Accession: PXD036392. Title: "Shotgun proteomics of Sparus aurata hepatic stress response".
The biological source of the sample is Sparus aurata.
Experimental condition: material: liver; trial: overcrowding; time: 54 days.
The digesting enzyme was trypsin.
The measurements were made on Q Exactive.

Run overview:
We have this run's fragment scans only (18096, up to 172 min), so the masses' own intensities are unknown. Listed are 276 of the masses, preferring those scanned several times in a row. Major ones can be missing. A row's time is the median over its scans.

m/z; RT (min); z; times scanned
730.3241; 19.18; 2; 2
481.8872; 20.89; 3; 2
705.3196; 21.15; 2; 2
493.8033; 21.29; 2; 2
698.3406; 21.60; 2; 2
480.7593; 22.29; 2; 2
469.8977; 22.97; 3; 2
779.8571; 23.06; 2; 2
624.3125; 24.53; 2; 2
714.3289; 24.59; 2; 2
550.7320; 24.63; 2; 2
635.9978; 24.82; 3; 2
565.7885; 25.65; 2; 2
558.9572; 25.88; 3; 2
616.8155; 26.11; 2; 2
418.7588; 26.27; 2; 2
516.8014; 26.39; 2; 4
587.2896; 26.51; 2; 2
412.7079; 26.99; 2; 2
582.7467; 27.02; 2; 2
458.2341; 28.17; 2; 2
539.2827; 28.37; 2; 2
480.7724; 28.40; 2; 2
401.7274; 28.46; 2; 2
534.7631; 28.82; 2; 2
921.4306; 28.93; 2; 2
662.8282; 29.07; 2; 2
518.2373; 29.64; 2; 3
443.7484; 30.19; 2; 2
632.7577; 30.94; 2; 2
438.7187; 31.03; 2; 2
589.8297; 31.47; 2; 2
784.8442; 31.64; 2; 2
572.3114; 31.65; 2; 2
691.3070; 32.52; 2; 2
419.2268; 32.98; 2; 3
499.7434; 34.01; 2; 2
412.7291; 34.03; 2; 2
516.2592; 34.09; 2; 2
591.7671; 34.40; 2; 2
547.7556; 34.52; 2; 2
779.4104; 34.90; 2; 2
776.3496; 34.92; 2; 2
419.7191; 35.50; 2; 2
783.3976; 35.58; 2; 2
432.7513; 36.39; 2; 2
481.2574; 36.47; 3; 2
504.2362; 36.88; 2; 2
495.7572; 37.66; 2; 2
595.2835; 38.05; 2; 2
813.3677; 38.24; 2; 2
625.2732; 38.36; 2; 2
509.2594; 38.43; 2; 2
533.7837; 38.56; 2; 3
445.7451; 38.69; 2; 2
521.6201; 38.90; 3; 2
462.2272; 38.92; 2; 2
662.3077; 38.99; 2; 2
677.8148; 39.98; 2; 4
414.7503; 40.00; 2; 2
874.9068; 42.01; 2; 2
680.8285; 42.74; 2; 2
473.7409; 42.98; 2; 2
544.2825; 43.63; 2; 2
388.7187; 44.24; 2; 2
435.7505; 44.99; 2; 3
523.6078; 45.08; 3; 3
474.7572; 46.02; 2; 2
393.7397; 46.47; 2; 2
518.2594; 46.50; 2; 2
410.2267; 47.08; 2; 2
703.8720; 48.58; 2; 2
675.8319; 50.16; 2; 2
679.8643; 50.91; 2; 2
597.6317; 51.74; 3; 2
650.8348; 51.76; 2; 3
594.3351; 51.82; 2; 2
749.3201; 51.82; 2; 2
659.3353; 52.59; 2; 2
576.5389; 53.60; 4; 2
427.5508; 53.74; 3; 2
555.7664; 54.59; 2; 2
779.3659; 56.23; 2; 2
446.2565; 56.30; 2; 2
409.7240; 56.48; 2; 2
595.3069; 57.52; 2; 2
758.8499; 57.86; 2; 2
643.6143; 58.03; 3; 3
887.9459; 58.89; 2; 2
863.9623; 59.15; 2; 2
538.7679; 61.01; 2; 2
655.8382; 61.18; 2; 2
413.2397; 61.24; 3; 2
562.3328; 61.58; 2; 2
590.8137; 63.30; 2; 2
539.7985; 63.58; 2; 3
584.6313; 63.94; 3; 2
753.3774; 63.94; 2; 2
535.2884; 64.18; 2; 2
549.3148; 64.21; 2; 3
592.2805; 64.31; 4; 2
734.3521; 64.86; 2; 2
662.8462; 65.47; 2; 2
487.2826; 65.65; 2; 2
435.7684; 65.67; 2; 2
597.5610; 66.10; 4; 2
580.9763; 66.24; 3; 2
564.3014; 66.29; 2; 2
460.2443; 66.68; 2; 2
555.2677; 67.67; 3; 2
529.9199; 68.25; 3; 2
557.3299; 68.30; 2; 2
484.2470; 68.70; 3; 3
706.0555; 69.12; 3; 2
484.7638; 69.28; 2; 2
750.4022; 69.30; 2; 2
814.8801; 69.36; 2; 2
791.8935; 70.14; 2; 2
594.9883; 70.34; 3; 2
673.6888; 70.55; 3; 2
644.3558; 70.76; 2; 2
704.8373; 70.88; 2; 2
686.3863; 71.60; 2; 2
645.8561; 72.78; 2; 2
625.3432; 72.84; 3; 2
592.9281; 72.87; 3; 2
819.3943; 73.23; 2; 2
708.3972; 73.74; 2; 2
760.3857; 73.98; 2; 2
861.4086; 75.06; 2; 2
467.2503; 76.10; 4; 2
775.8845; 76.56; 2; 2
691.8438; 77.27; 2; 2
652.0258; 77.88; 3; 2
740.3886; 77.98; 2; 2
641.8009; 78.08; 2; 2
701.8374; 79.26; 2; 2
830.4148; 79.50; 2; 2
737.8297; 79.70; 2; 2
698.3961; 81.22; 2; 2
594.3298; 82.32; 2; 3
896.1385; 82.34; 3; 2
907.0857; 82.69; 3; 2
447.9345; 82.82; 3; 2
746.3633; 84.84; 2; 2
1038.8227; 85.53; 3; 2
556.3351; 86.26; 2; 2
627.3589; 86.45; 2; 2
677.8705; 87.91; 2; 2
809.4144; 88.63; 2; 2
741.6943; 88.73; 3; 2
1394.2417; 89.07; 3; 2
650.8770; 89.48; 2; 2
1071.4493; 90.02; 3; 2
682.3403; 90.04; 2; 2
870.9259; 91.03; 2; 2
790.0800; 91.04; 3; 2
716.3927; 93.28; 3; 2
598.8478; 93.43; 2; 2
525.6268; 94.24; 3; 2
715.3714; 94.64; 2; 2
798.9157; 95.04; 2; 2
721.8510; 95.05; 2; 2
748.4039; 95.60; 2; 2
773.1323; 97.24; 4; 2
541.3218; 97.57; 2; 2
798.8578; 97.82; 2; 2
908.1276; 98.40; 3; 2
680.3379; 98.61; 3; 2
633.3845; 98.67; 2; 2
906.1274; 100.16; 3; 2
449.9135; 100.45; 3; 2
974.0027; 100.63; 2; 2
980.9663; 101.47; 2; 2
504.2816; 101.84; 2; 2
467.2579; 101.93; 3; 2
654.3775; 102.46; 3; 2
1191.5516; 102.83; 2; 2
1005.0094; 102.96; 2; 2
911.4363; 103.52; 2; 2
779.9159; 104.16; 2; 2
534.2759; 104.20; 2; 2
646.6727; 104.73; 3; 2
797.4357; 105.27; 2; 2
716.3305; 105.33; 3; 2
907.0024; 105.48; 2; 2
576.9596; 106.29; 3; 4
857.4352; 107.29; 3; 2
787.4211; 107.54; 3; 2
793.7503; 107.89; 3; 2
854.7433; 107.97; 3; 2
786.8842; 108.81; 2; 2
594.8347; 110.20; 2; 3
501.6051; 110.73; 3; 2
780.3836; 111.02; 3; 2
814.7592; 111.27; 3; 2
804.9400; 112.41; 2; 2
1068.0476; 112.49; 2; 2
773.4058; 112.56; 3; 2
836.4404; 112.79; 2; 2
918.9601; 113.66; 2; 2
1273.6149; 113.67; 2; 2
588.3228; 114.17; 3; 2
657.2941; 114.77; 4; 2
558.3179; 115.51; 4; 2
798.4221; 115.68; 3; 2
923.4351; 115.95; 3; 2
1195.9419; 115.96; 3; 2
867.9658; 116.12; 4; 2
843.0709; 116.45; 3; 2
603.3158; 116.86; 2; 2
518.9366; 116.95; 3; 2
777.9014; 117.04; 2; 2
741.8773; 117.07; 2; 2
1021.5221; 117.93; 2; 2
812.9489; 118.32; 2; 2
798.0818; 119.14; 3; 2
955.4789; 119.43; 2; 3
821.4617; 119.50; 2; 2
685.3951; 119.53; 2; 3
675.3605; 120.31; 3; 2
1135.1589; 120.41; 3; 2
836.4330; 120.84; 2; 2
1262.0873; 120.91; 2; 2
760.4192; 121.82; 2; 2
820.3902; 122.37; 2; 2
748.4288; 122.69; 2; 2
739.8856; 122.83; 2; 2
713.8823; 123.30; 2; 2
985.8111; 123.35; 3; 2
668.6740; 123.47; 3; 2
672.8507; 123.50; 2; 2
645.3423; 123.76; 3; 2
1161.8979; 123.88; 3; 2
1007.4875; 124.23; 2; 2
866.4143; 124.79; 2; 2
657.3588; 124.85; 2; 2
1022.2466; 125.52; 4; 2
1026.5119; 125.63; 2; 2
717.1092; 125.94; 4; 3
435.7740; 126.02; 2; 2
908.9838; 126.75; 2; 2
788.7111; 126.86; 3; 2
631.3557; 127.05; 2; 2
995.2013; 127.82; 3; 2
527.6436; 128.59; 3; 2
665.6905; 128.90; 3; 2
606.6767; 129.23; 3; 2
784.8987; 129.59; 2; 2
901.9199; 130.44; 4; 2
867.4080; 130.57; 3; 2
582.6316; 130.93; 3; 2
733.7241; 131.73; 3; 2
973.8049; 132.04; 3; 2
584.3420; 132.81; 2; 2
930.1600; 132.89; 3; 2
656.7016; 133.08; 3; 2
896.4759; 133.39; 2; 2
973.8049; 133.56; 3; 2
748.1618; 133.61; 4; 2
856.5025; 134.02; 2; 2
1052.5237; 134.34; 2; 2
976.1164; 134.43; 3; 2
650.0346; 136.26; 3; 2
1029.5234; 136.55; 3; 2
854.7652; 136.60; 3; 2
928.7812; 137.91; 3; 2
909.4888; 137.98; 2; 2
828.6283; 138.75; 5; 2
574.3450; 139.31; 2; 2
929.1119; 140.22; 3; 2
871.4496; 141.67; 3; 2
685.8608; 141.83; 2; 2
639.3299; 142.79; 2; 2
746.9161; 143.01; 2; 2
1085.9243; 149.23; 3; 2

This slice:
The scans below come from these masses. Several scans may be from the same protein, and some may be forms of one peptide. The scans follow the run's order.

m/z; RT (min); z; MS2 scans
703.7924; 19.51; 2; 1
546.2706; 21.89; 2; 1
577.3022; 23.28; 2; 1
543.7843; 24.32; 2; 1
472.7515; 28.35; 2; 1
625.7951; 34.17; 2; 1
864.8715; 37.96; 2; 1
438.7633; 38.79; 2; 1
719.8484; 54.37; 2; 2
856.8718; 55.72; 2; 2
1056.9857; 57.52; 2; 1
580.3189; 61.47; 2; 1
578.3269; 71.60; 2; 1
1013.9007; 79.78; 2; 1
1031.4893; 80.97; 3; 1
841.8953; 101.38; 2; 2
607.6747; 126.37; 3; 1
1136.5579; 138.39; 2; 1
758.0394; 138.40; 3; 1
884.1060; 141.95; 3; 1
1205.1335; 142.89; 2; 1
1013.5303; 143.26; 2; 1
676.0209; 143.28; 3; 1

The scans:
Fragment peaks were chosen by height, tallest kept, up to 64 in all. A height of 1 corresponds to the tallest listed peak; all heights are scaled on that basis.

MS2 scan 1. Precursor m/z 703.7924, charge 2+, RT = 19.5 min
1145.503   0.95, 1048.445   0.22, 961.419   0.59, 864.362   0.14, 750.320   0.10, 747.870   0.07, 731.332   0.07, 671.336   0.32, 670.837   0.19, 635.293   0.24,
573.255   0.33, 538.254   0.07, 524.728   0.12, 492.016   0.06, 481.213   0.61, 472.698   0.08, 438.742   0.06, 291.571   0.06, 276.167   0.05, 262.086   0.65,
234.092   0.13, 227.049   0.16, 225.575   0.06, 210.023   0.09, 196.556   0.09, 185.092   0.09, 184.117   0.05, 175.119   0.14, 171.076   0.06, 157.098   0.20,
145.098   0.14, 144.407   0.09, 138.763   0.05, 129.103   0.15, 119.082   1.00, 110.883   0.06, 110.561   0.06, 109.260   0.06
Marked peaks:
  157.098 internal PS-CO
  175.119 y1
  185.092 internal PS
  234.092 a2
  262.086 b2
  276.167 y2
  472.698 y8-NH3++
  481.213 y8++
  524.728 y9++
  573.255 y10++
  635.293 y5
  750.320 y6
  864.362 y7
  961.419 y8
  1048.445 y9
  1145.503 y10
Putative peptide: TC[Carbamidomethyl]PSPNDQC[Carbamidomethyl]ATR
Confidence: 0.99
From: UPAR/Ly6 domain-containing protein (LOC115567119, A0A671XIT9)

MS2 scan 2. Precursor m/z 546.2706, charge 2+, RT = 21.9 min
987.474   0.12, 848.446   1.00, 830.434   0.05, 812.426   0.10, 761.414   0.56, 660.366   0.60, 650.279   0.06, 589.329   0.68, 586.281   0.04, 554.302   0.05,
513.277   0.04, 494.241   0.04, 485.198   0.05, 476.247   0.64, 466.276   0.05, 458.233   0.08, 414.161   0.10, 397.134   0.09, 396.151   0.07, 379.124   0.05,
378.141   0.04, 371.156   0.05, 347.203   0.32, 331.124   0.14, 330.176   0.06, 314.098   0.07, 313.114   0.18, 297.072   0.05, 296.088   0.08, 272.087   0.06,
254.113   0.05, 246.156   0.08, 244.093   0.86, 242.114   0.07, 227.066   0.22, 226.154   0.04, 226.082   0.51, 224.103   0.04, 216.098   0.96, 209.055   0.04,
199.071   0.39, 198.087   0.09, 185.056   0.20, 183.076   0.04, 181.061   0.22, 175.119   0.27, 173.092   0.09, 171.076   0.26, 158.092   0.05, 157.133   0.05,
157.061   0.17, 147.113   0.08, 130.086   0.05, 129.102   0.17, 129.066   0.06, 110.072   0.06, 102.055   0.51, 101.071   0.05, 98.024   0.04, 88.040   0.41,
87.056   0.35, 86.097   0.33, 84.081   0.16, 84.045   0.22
Marked peaks:
  84.045 Imm-E-H2O
  86.097 Imm-L/I
  87.056 a1
  102.055 Imm-E
  158.092 y1-NH3
  173.092 internal TA
  175.119 y1
  216.098 a2
  226.082 b2-H2O
  227.066 b2-NH3
  244.093 b2
  246.156 y2
  313.114 b3-H2O
  314.098 b3-NH3
  330.176 y3-NH3
  331.124 b3
  347.203 y3
  414.161 b4-H2O
  458.233 y4-H2O
  476.247 y4
  485.198 b5-H2O
  589.329 y5
  660.366 y6
  761.414 y7
  830.434 y8-H2O
  848.446 y8
Putative peptide: NESTAIETAR
Confidence: 0.99
From: Ubiquitin conjugating enzyme E2 N (ube2nb, A0A671UJB4)

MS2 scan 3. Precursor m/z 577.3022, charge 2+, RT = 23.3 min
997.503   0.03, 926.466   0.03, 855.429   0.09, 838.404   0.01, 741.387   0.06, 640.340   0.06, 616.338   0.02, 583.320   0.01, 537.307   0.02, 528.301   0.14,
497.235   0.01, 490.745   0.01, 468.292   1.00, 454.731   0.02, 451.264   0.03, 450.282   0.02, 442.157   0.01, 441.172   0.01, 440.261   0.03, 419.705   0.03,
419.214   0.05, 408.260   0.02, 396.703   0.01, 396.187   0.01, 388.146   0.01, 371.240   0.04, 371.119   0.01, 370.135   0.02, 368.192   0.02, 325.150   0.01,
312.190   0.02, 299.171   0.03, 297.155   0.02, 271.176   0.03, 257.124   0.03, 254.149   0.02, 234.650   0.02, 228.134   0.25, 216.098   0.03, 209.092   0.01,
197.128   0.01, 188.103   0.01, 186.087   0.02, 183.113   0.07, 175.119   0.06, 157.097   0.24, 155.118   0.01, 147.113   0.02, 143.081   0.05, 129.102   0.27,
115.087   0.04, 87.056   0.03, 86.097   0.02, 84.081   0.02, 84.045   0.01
Marked peaks:
  87.056 Imm-N
  115.087 internal AA-CO
  129.102 a2
  143.081 internal AA
  157.097 b2
  175.119 y1
  186.087 internal AN
  188.103 internal NT-CO
  197.128 internal PV
  216.098 internal NT
  228.134 b3
  257.124 internal AAN
  271.176 a4
  299.171 b4
  371.240 y3
  388.146 internal NTGD
  396.187 b5-NH3
  419.214 y8-H2O++
  419.705 y8-NH3++
  450.282 y4-H2O
  451.264 y4-NH3
  454.731 y9-H2O++
  468.292 y4
  490.745 y10-NH3++
  497.235 b6-NH3
  583.320 y5
  640.340 y6
  741.387 y7
  838.404 y8-NH3
  855.429 y8
  926.466 y9
  997.503 y10
Putative peptide: GVAANTGDPPVR
Confidence: 0.99
From: Talin 1 (TLN1, A0A671YDV1)

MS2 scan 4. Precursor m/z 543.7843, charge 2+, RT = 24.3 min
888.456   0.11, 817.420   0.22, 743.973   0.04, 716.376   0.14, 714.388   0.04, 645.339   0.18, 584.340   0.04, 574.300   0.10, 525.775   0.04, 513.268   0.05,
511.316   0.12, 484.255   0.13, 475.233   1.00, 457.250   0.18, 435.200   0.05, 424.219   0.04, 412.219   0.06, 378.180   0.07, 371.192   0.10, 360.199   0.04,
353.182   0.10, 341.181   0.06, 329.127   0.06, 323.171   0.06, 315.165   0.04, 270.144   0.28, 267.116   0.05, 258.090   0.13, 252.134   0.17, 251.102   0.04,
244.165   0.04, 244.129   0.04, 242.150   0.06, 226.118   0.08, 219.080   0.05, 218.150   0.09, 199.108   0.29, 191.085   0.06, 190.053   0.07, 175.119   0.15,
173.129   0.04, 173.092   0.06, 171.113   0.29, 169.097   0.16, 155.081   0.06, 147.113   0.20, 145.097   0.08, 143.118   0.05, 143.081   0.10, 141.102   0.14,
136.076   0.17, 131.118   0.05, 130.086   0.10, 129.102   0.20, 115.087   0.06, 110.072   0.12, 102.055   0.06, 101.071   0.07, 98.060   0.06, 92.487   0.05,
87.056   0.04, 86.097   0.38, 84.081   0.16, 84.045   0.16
Marked peaks:
  84.081 Imm-K-NH3
  115.087 internal AA-CO
  129.102 y1-H2O
  130.086 y1-NH3
  141.102 internal PA-CO
  143.081 internal AA
  145.097 internal AT-CO
  147.113 y1
  155.081 internal AT-H2O
  169.097 internal PA
  171.113 a2
  173.092 internal AT
  199.108 b2
  218.150 y2
  226.118 internal ATA-H2O
  242.150 a3
  244.129 internal ATA
  252.134 b3-H2O
  258.090 internal PC[Carbamidomethyl]
  270.144 b3
  315.165 internal ATAA
  323.171 y6++
  329.127 internal PC[Carbamidomethyl]A
  341.181 internal PATA
  353.182 b4-H2O
  371.192 b4
  378.180 y3
  412.219 internal PATAA
  424.219 b5-H2O
  475.233 y4
  484.255 y10-H2O++
  513.268 b6
  574.300 y5
  645.339 y6
  716.376 y7
  817.420 y8
  888.456 y9
Putative peptide: TPATAAVPC[Carbamidomethyl]AK
Confidence: 0.99
From: Eukaryotic translation elongation factor 1 delta a (guanine nucleotide exchange protein) (eef1da, A0A671VK19)

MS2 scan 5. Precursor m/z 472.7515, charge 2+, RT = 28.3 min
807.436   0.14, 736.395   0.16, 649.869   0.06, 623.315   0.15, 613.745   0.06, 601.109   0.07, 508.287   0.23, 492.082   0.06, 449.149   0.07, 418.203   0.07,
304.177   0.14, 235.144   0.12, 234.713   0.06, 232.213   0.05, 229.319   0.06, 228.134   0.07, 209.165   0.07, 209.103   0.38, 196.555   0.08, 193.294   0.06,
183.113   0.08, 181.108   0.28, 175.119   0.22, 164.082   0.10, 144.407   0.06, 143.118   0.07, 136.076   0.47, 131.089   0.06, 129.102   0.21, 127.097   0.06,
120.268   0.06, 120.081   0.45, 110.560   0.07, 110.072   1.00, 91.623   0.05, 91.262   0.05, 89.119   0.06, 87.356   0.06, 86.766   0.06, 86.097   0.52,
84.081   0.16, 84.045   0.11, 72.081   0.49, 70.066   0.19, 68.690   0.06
Marked peaks:
  86.097 Imm-L/I
  110.072 Imm-H
  136.076 Imm-Y
  175.119 y1
  181.108 a2
  209.103 b2
  304.177 b3-H2O
  508.287 y4
  623.315 y5
  736.395 y6
  807.436 y7
Putative peptide: HAIDGLYR
Confidence: 0.99
From: Mitochondrial dicarboxylate carrier (SLC25A10, A0A671YT61)

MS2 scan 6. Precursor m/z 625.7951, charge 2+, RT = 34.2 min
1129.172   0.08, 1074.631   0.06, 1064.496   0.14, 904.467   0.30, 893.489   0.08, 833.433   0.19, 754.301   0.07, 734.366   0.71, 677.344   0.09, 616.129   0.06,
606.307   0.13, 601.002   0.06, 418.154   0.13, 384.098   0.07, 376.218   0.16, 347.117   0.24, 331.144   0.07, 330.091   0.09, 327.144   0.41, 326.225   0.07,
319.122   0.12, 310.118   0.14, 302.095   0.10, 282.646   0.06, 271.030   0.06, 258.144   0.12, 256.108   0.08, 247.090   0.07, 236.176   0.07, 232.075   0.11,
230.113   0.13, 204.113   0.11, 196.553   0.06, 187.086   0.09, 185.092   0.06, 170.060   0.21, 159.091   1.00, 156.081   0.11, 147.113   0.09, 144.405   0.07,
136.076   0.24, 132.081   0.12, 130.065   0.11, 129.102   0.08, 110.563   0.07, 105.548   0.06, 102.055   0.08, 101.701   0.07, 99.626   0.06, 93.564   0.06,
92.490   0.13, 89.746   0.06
Marked peaks:
  102.055 Imm-E
  129.102 y1-H2O
  147.113 y1
  159.091 Imm-W
  230.113 internal TQ
  232.075 internal C[Carbamidomethyl]A
  258.144 y2-NH3
  319.122 a2
  331.144 internal C[Carbamidomethyl]AV
  347.117 b2
  376.218 y3
  418.154 b3
  606.307 y5
  677.344 y6
  734.366 y7
  833.433 y8
  904.467 y9
  1064.496 y10
Putative peptide: WC[Carbamidomethyl]AVGATETQK
Confidence: 0.99
From: Serotransferrin (Tf, F2YLA1)

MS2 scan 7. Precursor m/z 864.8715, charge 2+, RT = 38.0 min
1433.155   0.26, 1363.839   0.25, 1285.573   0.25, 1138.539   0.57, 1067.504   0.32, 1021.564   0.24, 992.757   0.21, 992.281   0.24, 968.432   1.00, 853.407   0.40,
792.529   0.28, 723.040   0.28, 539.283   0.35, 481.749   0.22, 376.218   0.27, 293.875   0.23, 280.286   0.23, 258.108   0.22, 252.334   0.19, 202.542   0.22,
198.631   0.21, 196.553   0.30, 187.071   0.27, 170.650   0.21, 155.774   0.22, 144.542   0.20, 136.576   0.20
Marked peaks:
  187.071 b2
  258.108 b3
  376.218 y4
  539.283 y5
  853.407 y9
  968.432 y10
  1067.504 y11
  1138.539 y12
  1285.573 y13
Putative peptide: GEADAM[Oxidation]AVDGGEAYTAGK
Confidence: 0.99
From: Serotransferrin (Tf, F2YLA1)

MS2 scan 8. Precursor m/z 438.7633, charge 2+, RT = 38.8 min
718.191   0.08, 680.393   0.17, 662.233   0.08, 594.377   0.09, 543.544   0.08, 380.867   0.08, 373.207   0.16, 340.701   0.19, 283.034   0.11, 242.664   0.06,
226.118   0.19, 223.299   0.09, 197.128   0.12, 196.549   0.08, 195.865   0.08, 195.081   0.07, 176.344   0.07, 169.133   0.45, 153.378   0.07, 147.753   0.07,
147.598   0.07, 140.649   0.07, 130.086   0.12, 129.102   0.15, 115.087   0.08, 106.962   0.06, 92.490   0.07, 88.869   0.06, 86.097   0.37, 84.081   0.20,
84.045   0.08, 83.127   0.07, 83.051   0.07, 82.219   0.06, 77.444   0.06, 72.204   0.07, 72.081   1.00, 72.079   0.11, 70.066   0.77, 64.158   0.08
Marked peaks:
  70.066 Imm-P
  72.081 Imm-V
  84.045 Imm-E-H2O
  84.081 Imm-K-NH3
  86.097 Imm-L/I
  129.102 y1-H2O
  130.086 y1-NH3
  169.133 a2
  197.128 b2
  340.701 y5++
  680.393 y5
Putative peptide: VPEYIKK
Confidence: 0.35
From: PHD finger protein 10 (PHF10, A0A671U642), if the peptide is right

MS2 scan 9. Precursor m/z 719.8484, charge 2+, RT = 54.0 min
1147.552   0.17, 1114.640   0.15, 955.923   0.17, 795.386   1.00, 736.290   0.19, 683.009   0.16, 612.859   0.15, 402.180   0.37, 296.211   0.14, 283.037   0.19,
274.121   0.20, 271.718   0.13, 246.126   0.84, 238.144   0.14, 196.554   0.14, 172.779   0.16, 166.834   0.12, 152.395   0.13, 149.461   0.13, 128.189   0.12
Marked peaks:
  246.126 a2
  274.121 b2
  402.180 b3
  795.386 y7
  1147.552 y10-H2O
Putative peptide: C[Carbamidomethyl]LQEIPAETSYK
Confidence: 0.90
From: Serotransferrin (Tf, F2YLA1)

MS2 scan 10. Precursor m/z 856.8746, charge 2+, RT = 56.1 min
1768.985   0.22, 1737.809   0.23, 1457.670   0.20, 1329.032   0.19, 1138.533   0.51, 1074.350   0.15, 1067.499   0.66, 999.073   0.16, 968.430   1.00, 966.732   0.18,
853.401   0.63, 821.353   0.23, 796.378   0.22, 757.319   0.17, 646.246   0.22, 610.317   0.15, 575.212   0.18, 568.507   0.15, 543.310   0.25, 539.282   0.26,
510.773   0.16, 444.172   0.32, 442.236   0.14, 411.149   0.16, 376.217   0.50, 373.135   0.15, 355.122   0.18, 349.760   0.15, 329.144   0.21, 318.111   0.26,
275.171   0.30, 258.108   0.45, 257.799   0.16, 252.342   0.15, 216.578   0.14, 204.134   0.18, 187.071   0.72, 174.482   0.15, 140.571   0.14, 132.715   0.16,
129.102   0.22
Relative to scan 7, this peptide measures about 15.99 Da lighter. Recurring here: that scan's b2, b3, y4, y5, y9, y10, y11 and y12.
Marked peaks:
  129.102 y1-H2O
  187.071 b2
  204.134 y2
  258.108 b3
  275.171 y3
  318.111 internal DAM
  329.144 internal VDGG
  355.122 b4-H2O
  373.135 b4
  376.217 y4
  444.172 b5
  539.282 y5
  575.212 b6
  610.317 y6
  646.246 b7
  796.378 y8
  853.401 y9
  968.430 y10
  1067.499 y11
  1138.533 y12
Putative peptide: GEADAMAVDGGEAYTAGK
Confidence: 0.99
From: Serotransferrin (Tf, F2YLA1)

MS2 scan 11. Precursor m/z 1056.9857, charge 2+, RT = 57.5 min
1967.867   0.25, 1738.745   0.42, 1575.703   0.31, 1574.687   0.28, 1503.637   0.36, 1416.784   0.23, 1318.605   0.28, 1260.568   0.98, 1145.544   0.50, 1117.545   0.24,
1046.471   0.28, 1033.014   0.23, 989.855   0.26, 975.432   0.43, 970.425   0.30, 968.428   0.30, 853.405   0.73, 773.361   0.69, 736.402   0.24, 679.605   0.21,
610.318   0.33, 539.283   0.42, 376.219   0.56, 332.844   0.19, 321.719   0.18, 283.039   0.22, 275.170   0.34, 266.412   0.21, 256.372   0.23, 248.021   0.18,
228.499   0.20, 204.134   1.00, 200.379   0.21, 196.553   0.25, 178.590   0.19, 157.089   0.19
Compared with scan 10, this peptide measures about 400.22 Da heavier. The peaks in common include that scan's y2, y3, y4, y5, y6, y9 and y10. Moved by the same mass: that scan's b4 to 773.361 (b7 here), b6 to 975.432 (b9 here), b7 to 1046.471 (b10 here).
Marked peaks:
  204.134 y2
  275.170 y3
  376.219 y4
  539.283 y5
  610.318 y6
  773.361 b7
  853.405 y9
  968.428 y10
  975.432 b9
  1046.471 b10
  1117.545 a11
  1145.544 b11
  1260.568 b12
  1503.637 b15
  1574.687 b16
  1575.703 b16 13C
Putative peptide: IMRGEADAMAVDGGEAYTAGK
Confidence: 0.99
From: Serotransferrin (Tf, F2YLA1)

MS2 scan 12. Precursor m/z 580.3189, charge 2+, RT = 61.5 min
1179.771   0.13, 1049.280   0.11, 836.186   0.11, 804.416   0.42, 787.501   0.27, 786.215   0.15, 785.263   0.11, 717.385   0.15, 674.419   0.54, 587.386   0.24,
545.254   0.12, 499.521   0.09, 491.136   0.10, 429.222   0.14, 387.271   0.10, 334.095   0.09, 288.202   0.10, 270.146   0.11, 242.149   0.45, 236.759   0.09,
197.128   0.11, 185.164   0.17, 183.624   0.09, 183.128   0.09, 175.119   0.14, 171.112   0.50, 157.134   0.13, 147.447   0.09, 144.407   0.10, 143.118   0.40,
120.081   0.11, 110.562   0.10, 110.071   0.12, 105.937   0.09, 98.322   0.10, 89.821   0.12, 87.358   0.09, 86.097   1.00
Marked peaks:
  86.097 Imm-L/I
  175.119 y1
  242.149 internal GAI
  288.202 y2
  387.271 y3
  587.386 y5
  674.419 y6
  787.501 y7
Putative peptide: EDGAISTVVIR
Confidence: 0.99
From: T-complex protein 1 subunit theta (CCT8, A0A671WRU4)

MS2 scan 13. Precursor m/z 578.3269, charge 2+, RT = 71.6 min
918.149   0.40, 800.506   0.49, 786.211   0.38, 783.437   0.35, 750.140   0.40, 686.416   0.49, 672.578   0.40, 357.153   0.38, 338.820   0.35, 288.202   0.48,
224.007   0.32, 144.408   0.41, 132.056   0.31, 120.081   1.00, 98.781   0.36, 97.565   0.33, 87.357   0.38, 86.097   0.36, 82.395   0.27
Marked peaks:
  86.097 Imm-L/I
  288.202 y2
  357.153 b4
  686.416 y6
Putative peptide: NGGQILVADLR
Confidence: 0.90
From: Protein SEC13 homolog (SEC13, A0A671U550)

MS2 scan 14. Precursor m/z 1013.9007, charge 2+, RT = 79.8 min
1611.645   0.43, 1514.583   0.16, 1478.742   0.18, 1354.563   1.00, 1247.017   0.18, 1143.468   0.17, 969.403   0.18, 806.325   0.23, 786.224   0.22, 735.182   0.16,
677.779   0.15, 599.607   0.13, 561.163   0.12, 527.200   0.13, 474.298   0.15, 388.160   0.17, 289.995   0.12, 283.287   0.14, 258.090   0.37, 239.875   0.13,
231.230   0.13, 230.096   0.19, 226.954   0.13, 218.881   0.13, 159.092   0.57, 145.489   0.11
Marked peaks:
  159.092 Imm-W
  230.096 internal PC[Carbamidomethyl]-CO
  258.090 internal PC[Carbamidomethyl]
  677.779 y12++
  806.325 y14++
  969.403 y8
  1143.468 y10
  1354.563 y12
  1514.583 y13
  1611.645 y14
Putative peptide: GGDWPC[Carbamidomethyl]PNSSC[Carbamidomethyl]GNMNFAR
Confidence: 0.90
From: TAF15 RNA polymerase II, TATA box binding protein (TBP)-associated factor (taf15, A0A671WAD5)

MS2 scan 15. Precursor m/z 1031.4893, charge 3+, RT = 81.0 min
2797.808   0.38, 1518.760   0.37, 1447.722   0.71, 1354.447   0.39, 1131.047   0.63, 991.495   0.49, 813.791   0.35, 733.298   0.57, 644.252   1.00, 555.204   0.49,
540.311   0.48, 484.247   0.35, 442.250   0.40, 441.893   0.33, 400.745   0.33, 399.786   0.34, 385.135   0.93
Marked peaks:
  385.135 b4-H2O
  540.311 y6
  644.252 b7-H2O
  733.298 b8
  991.495 y11
  1131.047 y28++
  1447.722 y17
  1518.760 y18
Putative peptide: [Acetyl]-ADSSSTAAVGAAGTDGAAAAGAAGTVAHDGAPAAGPK
Confidence: 0.60
From: Mitogen-activated protein kinase (MAPK3, A0A671UCI2), if the peptide is right

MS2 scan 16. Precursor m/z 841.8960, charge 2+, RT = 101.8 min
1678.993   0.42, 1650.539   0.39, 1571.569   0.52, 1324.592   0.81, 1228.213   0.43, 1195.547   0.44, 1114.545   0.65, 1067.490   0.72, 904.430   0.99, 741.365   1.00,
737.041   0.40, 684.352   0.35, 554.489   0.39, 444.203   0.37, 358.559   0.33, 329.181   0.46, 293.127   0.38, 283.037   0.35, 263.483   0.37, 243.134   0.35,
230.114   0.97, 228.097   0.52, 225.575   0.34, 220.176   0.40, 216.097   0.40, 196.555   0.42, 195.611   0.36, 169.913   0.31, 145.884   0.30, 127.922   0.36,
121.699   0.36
Marked peaks:
  228.097 b3-H2O
  444.203 y8-NH3++
  684.352 y6
  741.365 y7
  904.430 y8
  1067.490 y9
  1195.547 y10
  1324.592 y11
Putative peptide: ASSIEQYYGYAGAFR
Confidence: 0.90
From: Serotransferrin (Tf, F2YLA1)

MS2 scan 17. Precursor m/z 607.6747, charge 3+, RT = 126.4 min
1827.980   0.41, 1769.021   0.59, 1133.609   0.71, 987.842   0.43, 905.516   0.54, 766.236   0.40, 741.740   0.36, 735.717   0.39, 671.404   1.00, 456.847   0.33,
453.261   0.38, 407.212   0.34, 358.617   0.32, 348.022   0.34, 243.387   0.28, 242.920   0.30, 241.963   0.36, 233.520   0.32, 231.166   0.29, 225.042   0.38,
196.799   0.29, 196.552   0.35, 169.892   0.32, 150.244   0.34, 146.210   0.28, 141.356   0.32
Marked peaks:
  453.261 y9++
  671.404 y7
  905.516 y9
  1133.609 y11
Putative peptide: GISAFLVPMPHPGLSLGK
Confidence: 0.60
From: Short-chain specific acyl-CoA dehydrogenase, mitochondrial (ACADS, A0A671XPE7), if the peptide is right

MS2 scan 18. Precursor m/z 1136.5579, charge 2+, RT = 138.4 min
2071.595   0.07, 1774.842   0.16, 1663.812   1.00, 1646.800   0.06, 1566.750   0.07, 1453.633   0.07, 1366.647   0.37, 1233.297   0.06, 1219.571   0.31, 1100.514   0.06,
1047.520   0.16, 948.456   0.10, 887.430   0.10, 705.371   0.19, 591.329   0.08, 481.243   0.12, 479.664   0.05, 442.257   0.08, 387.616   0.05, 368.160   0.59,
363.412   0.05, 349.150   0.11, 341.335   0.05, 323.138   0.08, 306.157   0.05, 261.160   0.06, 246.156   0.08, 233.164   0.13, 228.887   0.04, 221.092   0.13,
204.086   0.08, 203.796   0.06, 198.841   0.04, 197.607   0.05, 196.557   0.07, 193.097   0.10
Marked peaks:
  193.097 a2
  221.092 b2
  233.164 internal FI-CO
  246.156 y2
  261.160 internal FI
  368.160 b3
  481.243 b4
  591.329 y5
  705.371 y6
  887.430 y16-H2O++
  948.456 y8
  1047.520 y9
  1219.571 y11
  1366.647 y12
  1566.750 y14
  1663.812 y15
  1774.842 y16-NH3
Putative peptide: GYFIQPTVFGDVQDNMTIAR
Confidence: 0.99
From: aldehyde dehydrogenase (NAD(+)) (ALDH2, A0A671XID6)

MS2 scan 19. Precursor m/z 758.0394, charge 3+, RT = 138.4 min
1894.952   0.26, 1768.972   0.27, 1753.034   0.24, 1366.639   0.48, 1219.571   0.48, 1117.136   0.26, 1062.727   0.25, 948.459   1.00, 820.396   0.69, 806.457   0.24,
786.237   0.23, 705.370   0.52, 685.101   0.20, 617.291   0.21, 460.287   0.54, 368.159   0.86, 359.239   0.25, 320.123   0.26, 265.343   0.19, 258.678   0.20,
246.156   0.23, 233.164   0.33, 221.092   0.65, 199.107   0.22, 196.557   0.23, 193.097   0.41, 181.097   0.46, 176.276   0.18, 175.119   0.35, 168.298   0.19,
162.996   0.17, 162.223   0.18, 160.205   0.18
The same neutral mass as scan 18, in a different charge state and at about the same time. The peaks in common include scan 18's b2, b3, y2, y6, y8, y11 and y12.
Marked peaks:
  175.119 y1
  181.097 internal PT-H2O
  193.097 a2
  199.107 internal PT
  221.092 b2
  246.156 y2
  320.123 internal FGD
  359.239 y3
  368.159 b3
  460.287 y4
  617.291 internal PTVFGD
  705.370 y6
  820.396 y7
  948.459 y8
  1219.571 y11
  1366.639 y12
Putative peptide: GYFIQPTVFGDVQDNMTIAR
Confidence: 0.99
From: aldehyde dehydrogenase (NAD(+)) (ALDH2, A0A671XID6)

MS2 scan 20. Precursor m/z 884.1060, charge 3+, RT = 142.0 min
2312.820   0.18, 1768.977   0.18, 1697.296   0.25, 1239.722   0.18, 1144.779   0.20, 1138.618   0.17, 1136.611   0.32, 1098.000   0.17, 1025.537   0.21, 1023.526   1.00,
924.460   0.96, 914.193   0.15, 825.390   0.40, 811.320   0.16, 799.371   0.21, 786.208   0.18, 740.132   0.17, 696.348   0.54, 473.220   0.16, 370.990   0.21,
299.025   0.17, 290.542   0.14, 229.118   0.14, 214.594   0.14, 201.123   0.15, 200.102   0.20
Marked peaks:
  200.102 b2
  201.123 internal SL
  229.118 internal VE
  696.348 y5
  799.371 b7-NH3
  825.390 y6
  924.460 y7
  1023.526 y8
  1136.611 y9
Putative peptide: AQNNFLQGPNSAANSLVVEMNYLR
Confidence: 0.90
From: C-type lectin domain family 4 member M-like (LOC115566268, A0A671U6R0)

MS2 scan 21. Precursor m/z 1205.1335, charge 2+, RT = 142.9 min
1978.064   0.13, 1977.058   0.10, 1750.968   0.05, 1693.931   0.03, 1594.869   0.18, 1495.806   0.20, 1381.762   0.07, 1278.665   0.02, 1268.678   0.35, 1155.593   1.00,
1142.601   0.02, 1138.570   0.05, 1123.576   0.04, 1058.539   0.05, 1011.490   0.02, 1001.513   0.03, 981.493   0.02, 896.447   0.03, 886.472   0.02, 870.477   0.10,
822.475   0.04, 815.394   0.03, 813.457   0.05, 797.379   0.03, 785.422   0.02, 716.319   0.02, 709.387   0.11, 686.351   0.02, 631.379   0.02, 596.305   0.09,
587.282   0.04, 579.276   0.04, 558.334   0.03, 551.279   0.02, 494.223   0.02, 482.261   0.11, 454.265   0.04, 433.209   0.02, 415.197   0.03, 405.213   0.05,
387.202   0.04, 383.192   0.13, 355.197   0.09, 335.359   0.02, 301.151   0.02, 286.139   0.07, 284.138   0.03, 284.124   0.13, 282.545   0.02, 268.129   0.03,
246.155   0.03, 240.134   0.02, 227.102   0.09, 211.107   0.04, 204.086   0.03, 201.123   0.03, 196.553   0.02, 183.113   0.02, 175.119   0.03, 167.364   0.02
Marked peaks:
  175.119 y1
  201.123 a2
  211.107 b2-H2O
  227.102 internal PE
  246.155 y2
  268.129 b3-H2O
  284.124 internal PEG
  286.139 b3
  383.192 internal PEGV
  405.213 a4
  415.197 b4-H2O
  433.209 b4
  482.261 internal PEGVV
  558.334 y6
  596.305 internal PEGVVN
  716.319 b7
  797.379 b8-H2O
  813.457 y9
  815.394 b8
  870.477 y10
  896.447 b9-H2O
  1001.513 y11
  1058.539 y12
  1123.576 b11-H2O
  1138.570 y13-NH3
  1155.593 y13
  1268.678 y14
  1381.762 y15
  1495.806 y16
  1594.869 y17
  1693.931 y18
  1750.968 y19
  1977.058 y21
  1978.064 y21 13C
Putative peptide: EVGFPEGVVNILPGMGPSAGAAIAR
Confidence: 0.99
From: aldehyde dehydrogenase (NAD(+)) (ALDH2, A0A671XID6)

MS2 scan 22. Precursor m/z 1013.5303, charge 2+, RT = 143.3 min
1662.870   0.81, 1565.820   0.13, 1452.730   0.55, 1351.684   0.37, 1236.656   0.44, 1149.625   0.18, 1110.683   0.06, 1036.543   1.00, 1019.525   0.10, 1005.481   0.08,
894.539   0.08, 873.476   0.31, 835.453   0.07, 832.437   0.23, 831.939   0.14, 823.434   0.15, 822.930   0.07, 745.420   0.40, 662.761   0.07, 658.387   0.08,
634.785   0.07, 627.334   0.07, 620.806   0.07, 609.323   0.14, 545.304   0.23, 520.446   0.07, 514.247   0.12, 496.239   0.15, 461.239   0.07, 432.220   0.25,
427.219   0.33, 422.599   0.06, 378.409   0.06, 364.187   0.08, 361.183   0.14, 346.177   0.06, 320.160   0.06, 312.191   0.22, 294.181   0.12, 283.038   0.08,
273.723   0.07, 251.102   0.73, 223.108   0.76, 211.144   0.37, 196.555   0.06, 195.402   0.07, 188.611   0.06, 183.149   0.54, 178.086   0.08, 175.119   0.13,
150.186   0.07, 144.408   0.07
Marked peaks:
  175.119 y1
  183.149 internal IP-CO
  211.144 internal IP
  223.108 a2
  251.102 b2
  294.181 internal PLT-H2O
  312.191 internal PLT
  346.177 b3-H2O
  361.183 y3
  364.187 b3
  427.219 internal PLTD
  432.220 y4
  461.239 b4
  514.247 internal PLTDS
  545.304 y5
  627.334 internal PLTDSI
  658.387 y6
  745.420 y7
  822.930 y15-H2O++
  831.939 y15++
  832.437 y15++ 13C
  873.476 y8
  1036.543 y9
  1149.625 y10
  1236.656 y11
  1351.684 y12
  1452.730 y13
  1565.820 y14
  1662.870 y15
Putative peptide: SYIPLTDSIYQSILAGER
Confidence: 0.99
From: long-chain-fatty-acid--CoA ligase (SLC27A6, A0A671W167)

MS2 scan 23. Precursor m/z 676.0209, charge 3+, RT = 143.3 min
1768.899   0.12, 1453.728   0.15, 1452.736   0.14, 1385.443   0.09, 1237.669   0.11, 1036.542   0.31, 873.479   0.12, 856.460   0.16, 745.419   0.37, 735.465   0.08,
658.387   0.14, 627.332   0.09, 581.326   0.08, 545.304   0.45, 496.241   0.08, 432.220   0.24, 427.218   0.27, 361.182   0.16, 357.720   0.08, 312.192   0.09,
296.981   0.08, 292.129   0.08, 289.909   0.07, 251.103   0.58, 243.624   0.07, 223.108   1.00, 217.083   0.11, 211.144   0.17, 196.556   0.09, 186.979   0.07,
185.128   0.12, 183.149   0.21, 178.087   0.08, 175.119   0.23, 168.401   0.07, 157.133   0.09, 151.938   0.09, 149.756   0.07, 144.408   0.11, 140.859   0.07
The same neutral mass as scan 22, at another charge and at about the same time. Recurring here: that scan's y3, y4, y5, y6, y7, y8, y9 and y13.
Marked peaks:
  157.133 internal LA-CO
  175.119 y1
  183.149 internal IP-CO
  185.128 internal LA
  211.144 internal IP
  217.083 internal TD
  223.108 a2
  251.103 b2
  292.129 internal YQ
  312.192 internal PLT
  361.182 y3
  427.218 internal PLTD
  432.220 y4
  545.304 y5
  627.332 internal PLTDSI
  658.387 y6
  745.419 y7
  856.460 y8-NH3
  873.479 y8
  1036.542 y9
  1452.736 y13
  1453.728 y13 13C
Putative peptide: SYIPLTDSIYQSILAGER
Confidence: 0.99
From: long-chain-fatty-acid--CoA ligase (SLC27A6, A0A671W167)

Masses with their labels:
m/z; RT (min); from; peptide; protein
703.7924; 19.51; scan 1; TC[Carbamidomethyl]PSPNDQC[Carbamidomethyl]ATR; UPAR/Ly6 domain-containing protein (A0A671XIT9)
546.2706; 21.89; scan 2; NESTAIETAR; ube2nb
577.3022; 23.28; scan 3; GVAANTGDPPVR; TLN1
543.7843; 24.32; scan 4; TPATAAVPC[Carbamidomethyl]AK; eef1da
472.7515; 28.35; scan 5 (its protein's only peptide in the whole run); HAIDGLYR; SLC25A10 (rests on one peptide)
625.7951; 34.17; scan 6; WC[Carbamidomethyl]AVGATETQK; Serotransferrin (F2YLA1)
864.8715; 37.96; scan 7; GEADAM[Oxidation]AVDGGEAYTAGK; Serotransferrin (F2YLA1)
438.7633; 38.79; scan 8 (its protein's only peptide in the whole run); VPEYIKK (only a guess); PHF10, if the peptide is right (rests on one peptide)
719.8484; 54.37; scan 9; C[Carbamidomethyl]LQEIPAETSYK; Serotransferrin (F2YLA1)
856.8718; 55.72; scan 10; GEADAMAVDGGEAYTAGK; Serotransferrin (F2YLA1)
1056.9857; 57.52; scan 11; IMRGEADAMAVDGGEAYTAGK; Serotransferrin (F2YLA1)
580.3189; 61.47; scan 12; EDGAISTVVIR; CCT8
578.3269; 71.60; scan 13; NGGQILVADLR; SEC13
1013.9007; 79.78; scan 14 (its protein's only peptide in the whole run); GGDWPC[Carbamidomethyl]PNSSC[Carbamidomethyl]GNMNFAR; taf15 (rests on one peptide)
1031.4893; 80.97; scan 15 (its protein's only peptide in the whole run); [Acetyl]-ADSSSTAAVGAAGTDGAAAAGAAGTVAHDGAPAAGPK (uncertain); MAPK3, if the peptide is right (rests on one peptide)
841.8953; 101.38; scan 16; ASSIEQYYGYAGAFR; Serotransferrin (F2YLA1)
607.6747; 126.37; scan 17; GISAFLVPMPHPGLSLGK (uncertain); ACADS, if the peptide is right
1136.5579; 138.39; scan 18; GYFIQPTVFGDVQDNMTIAR; ALDH2
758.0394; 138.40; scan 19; GYFIQPTVFGDVQDNMTIAR; ALDH2
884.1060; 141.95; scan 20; AQNNFLQGPNSAANSLVVEMNYLR; C-type lectin domain family 4 member M-like (A0A671U6R0)
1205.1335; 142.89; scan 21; EVGFPEGVVNILPGMGPSAGAAIAR; ALDH2
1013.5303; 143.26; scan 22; SYIPLTDSIYQSILAGER; SLC27A6
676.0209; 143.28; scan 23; SYIPLTDSIYQSILAGER; SLC27A6

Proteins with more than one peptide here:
- Scans 6, 7, 9, 10, 11 and 16: 5 peptides of Serotransferrin (Tf, F2YLA1). These scans cover residues 342-352, 383-403, 515-529 and 643-654 of its 691 residues.
- Scans 18, 19 and 21: 2 peptides of aldehyde dehydrogenase (NAD(+)) (ALDH2, A0A671XID6). These scans cover residues 231-255 and 399-418 of its 521 residues.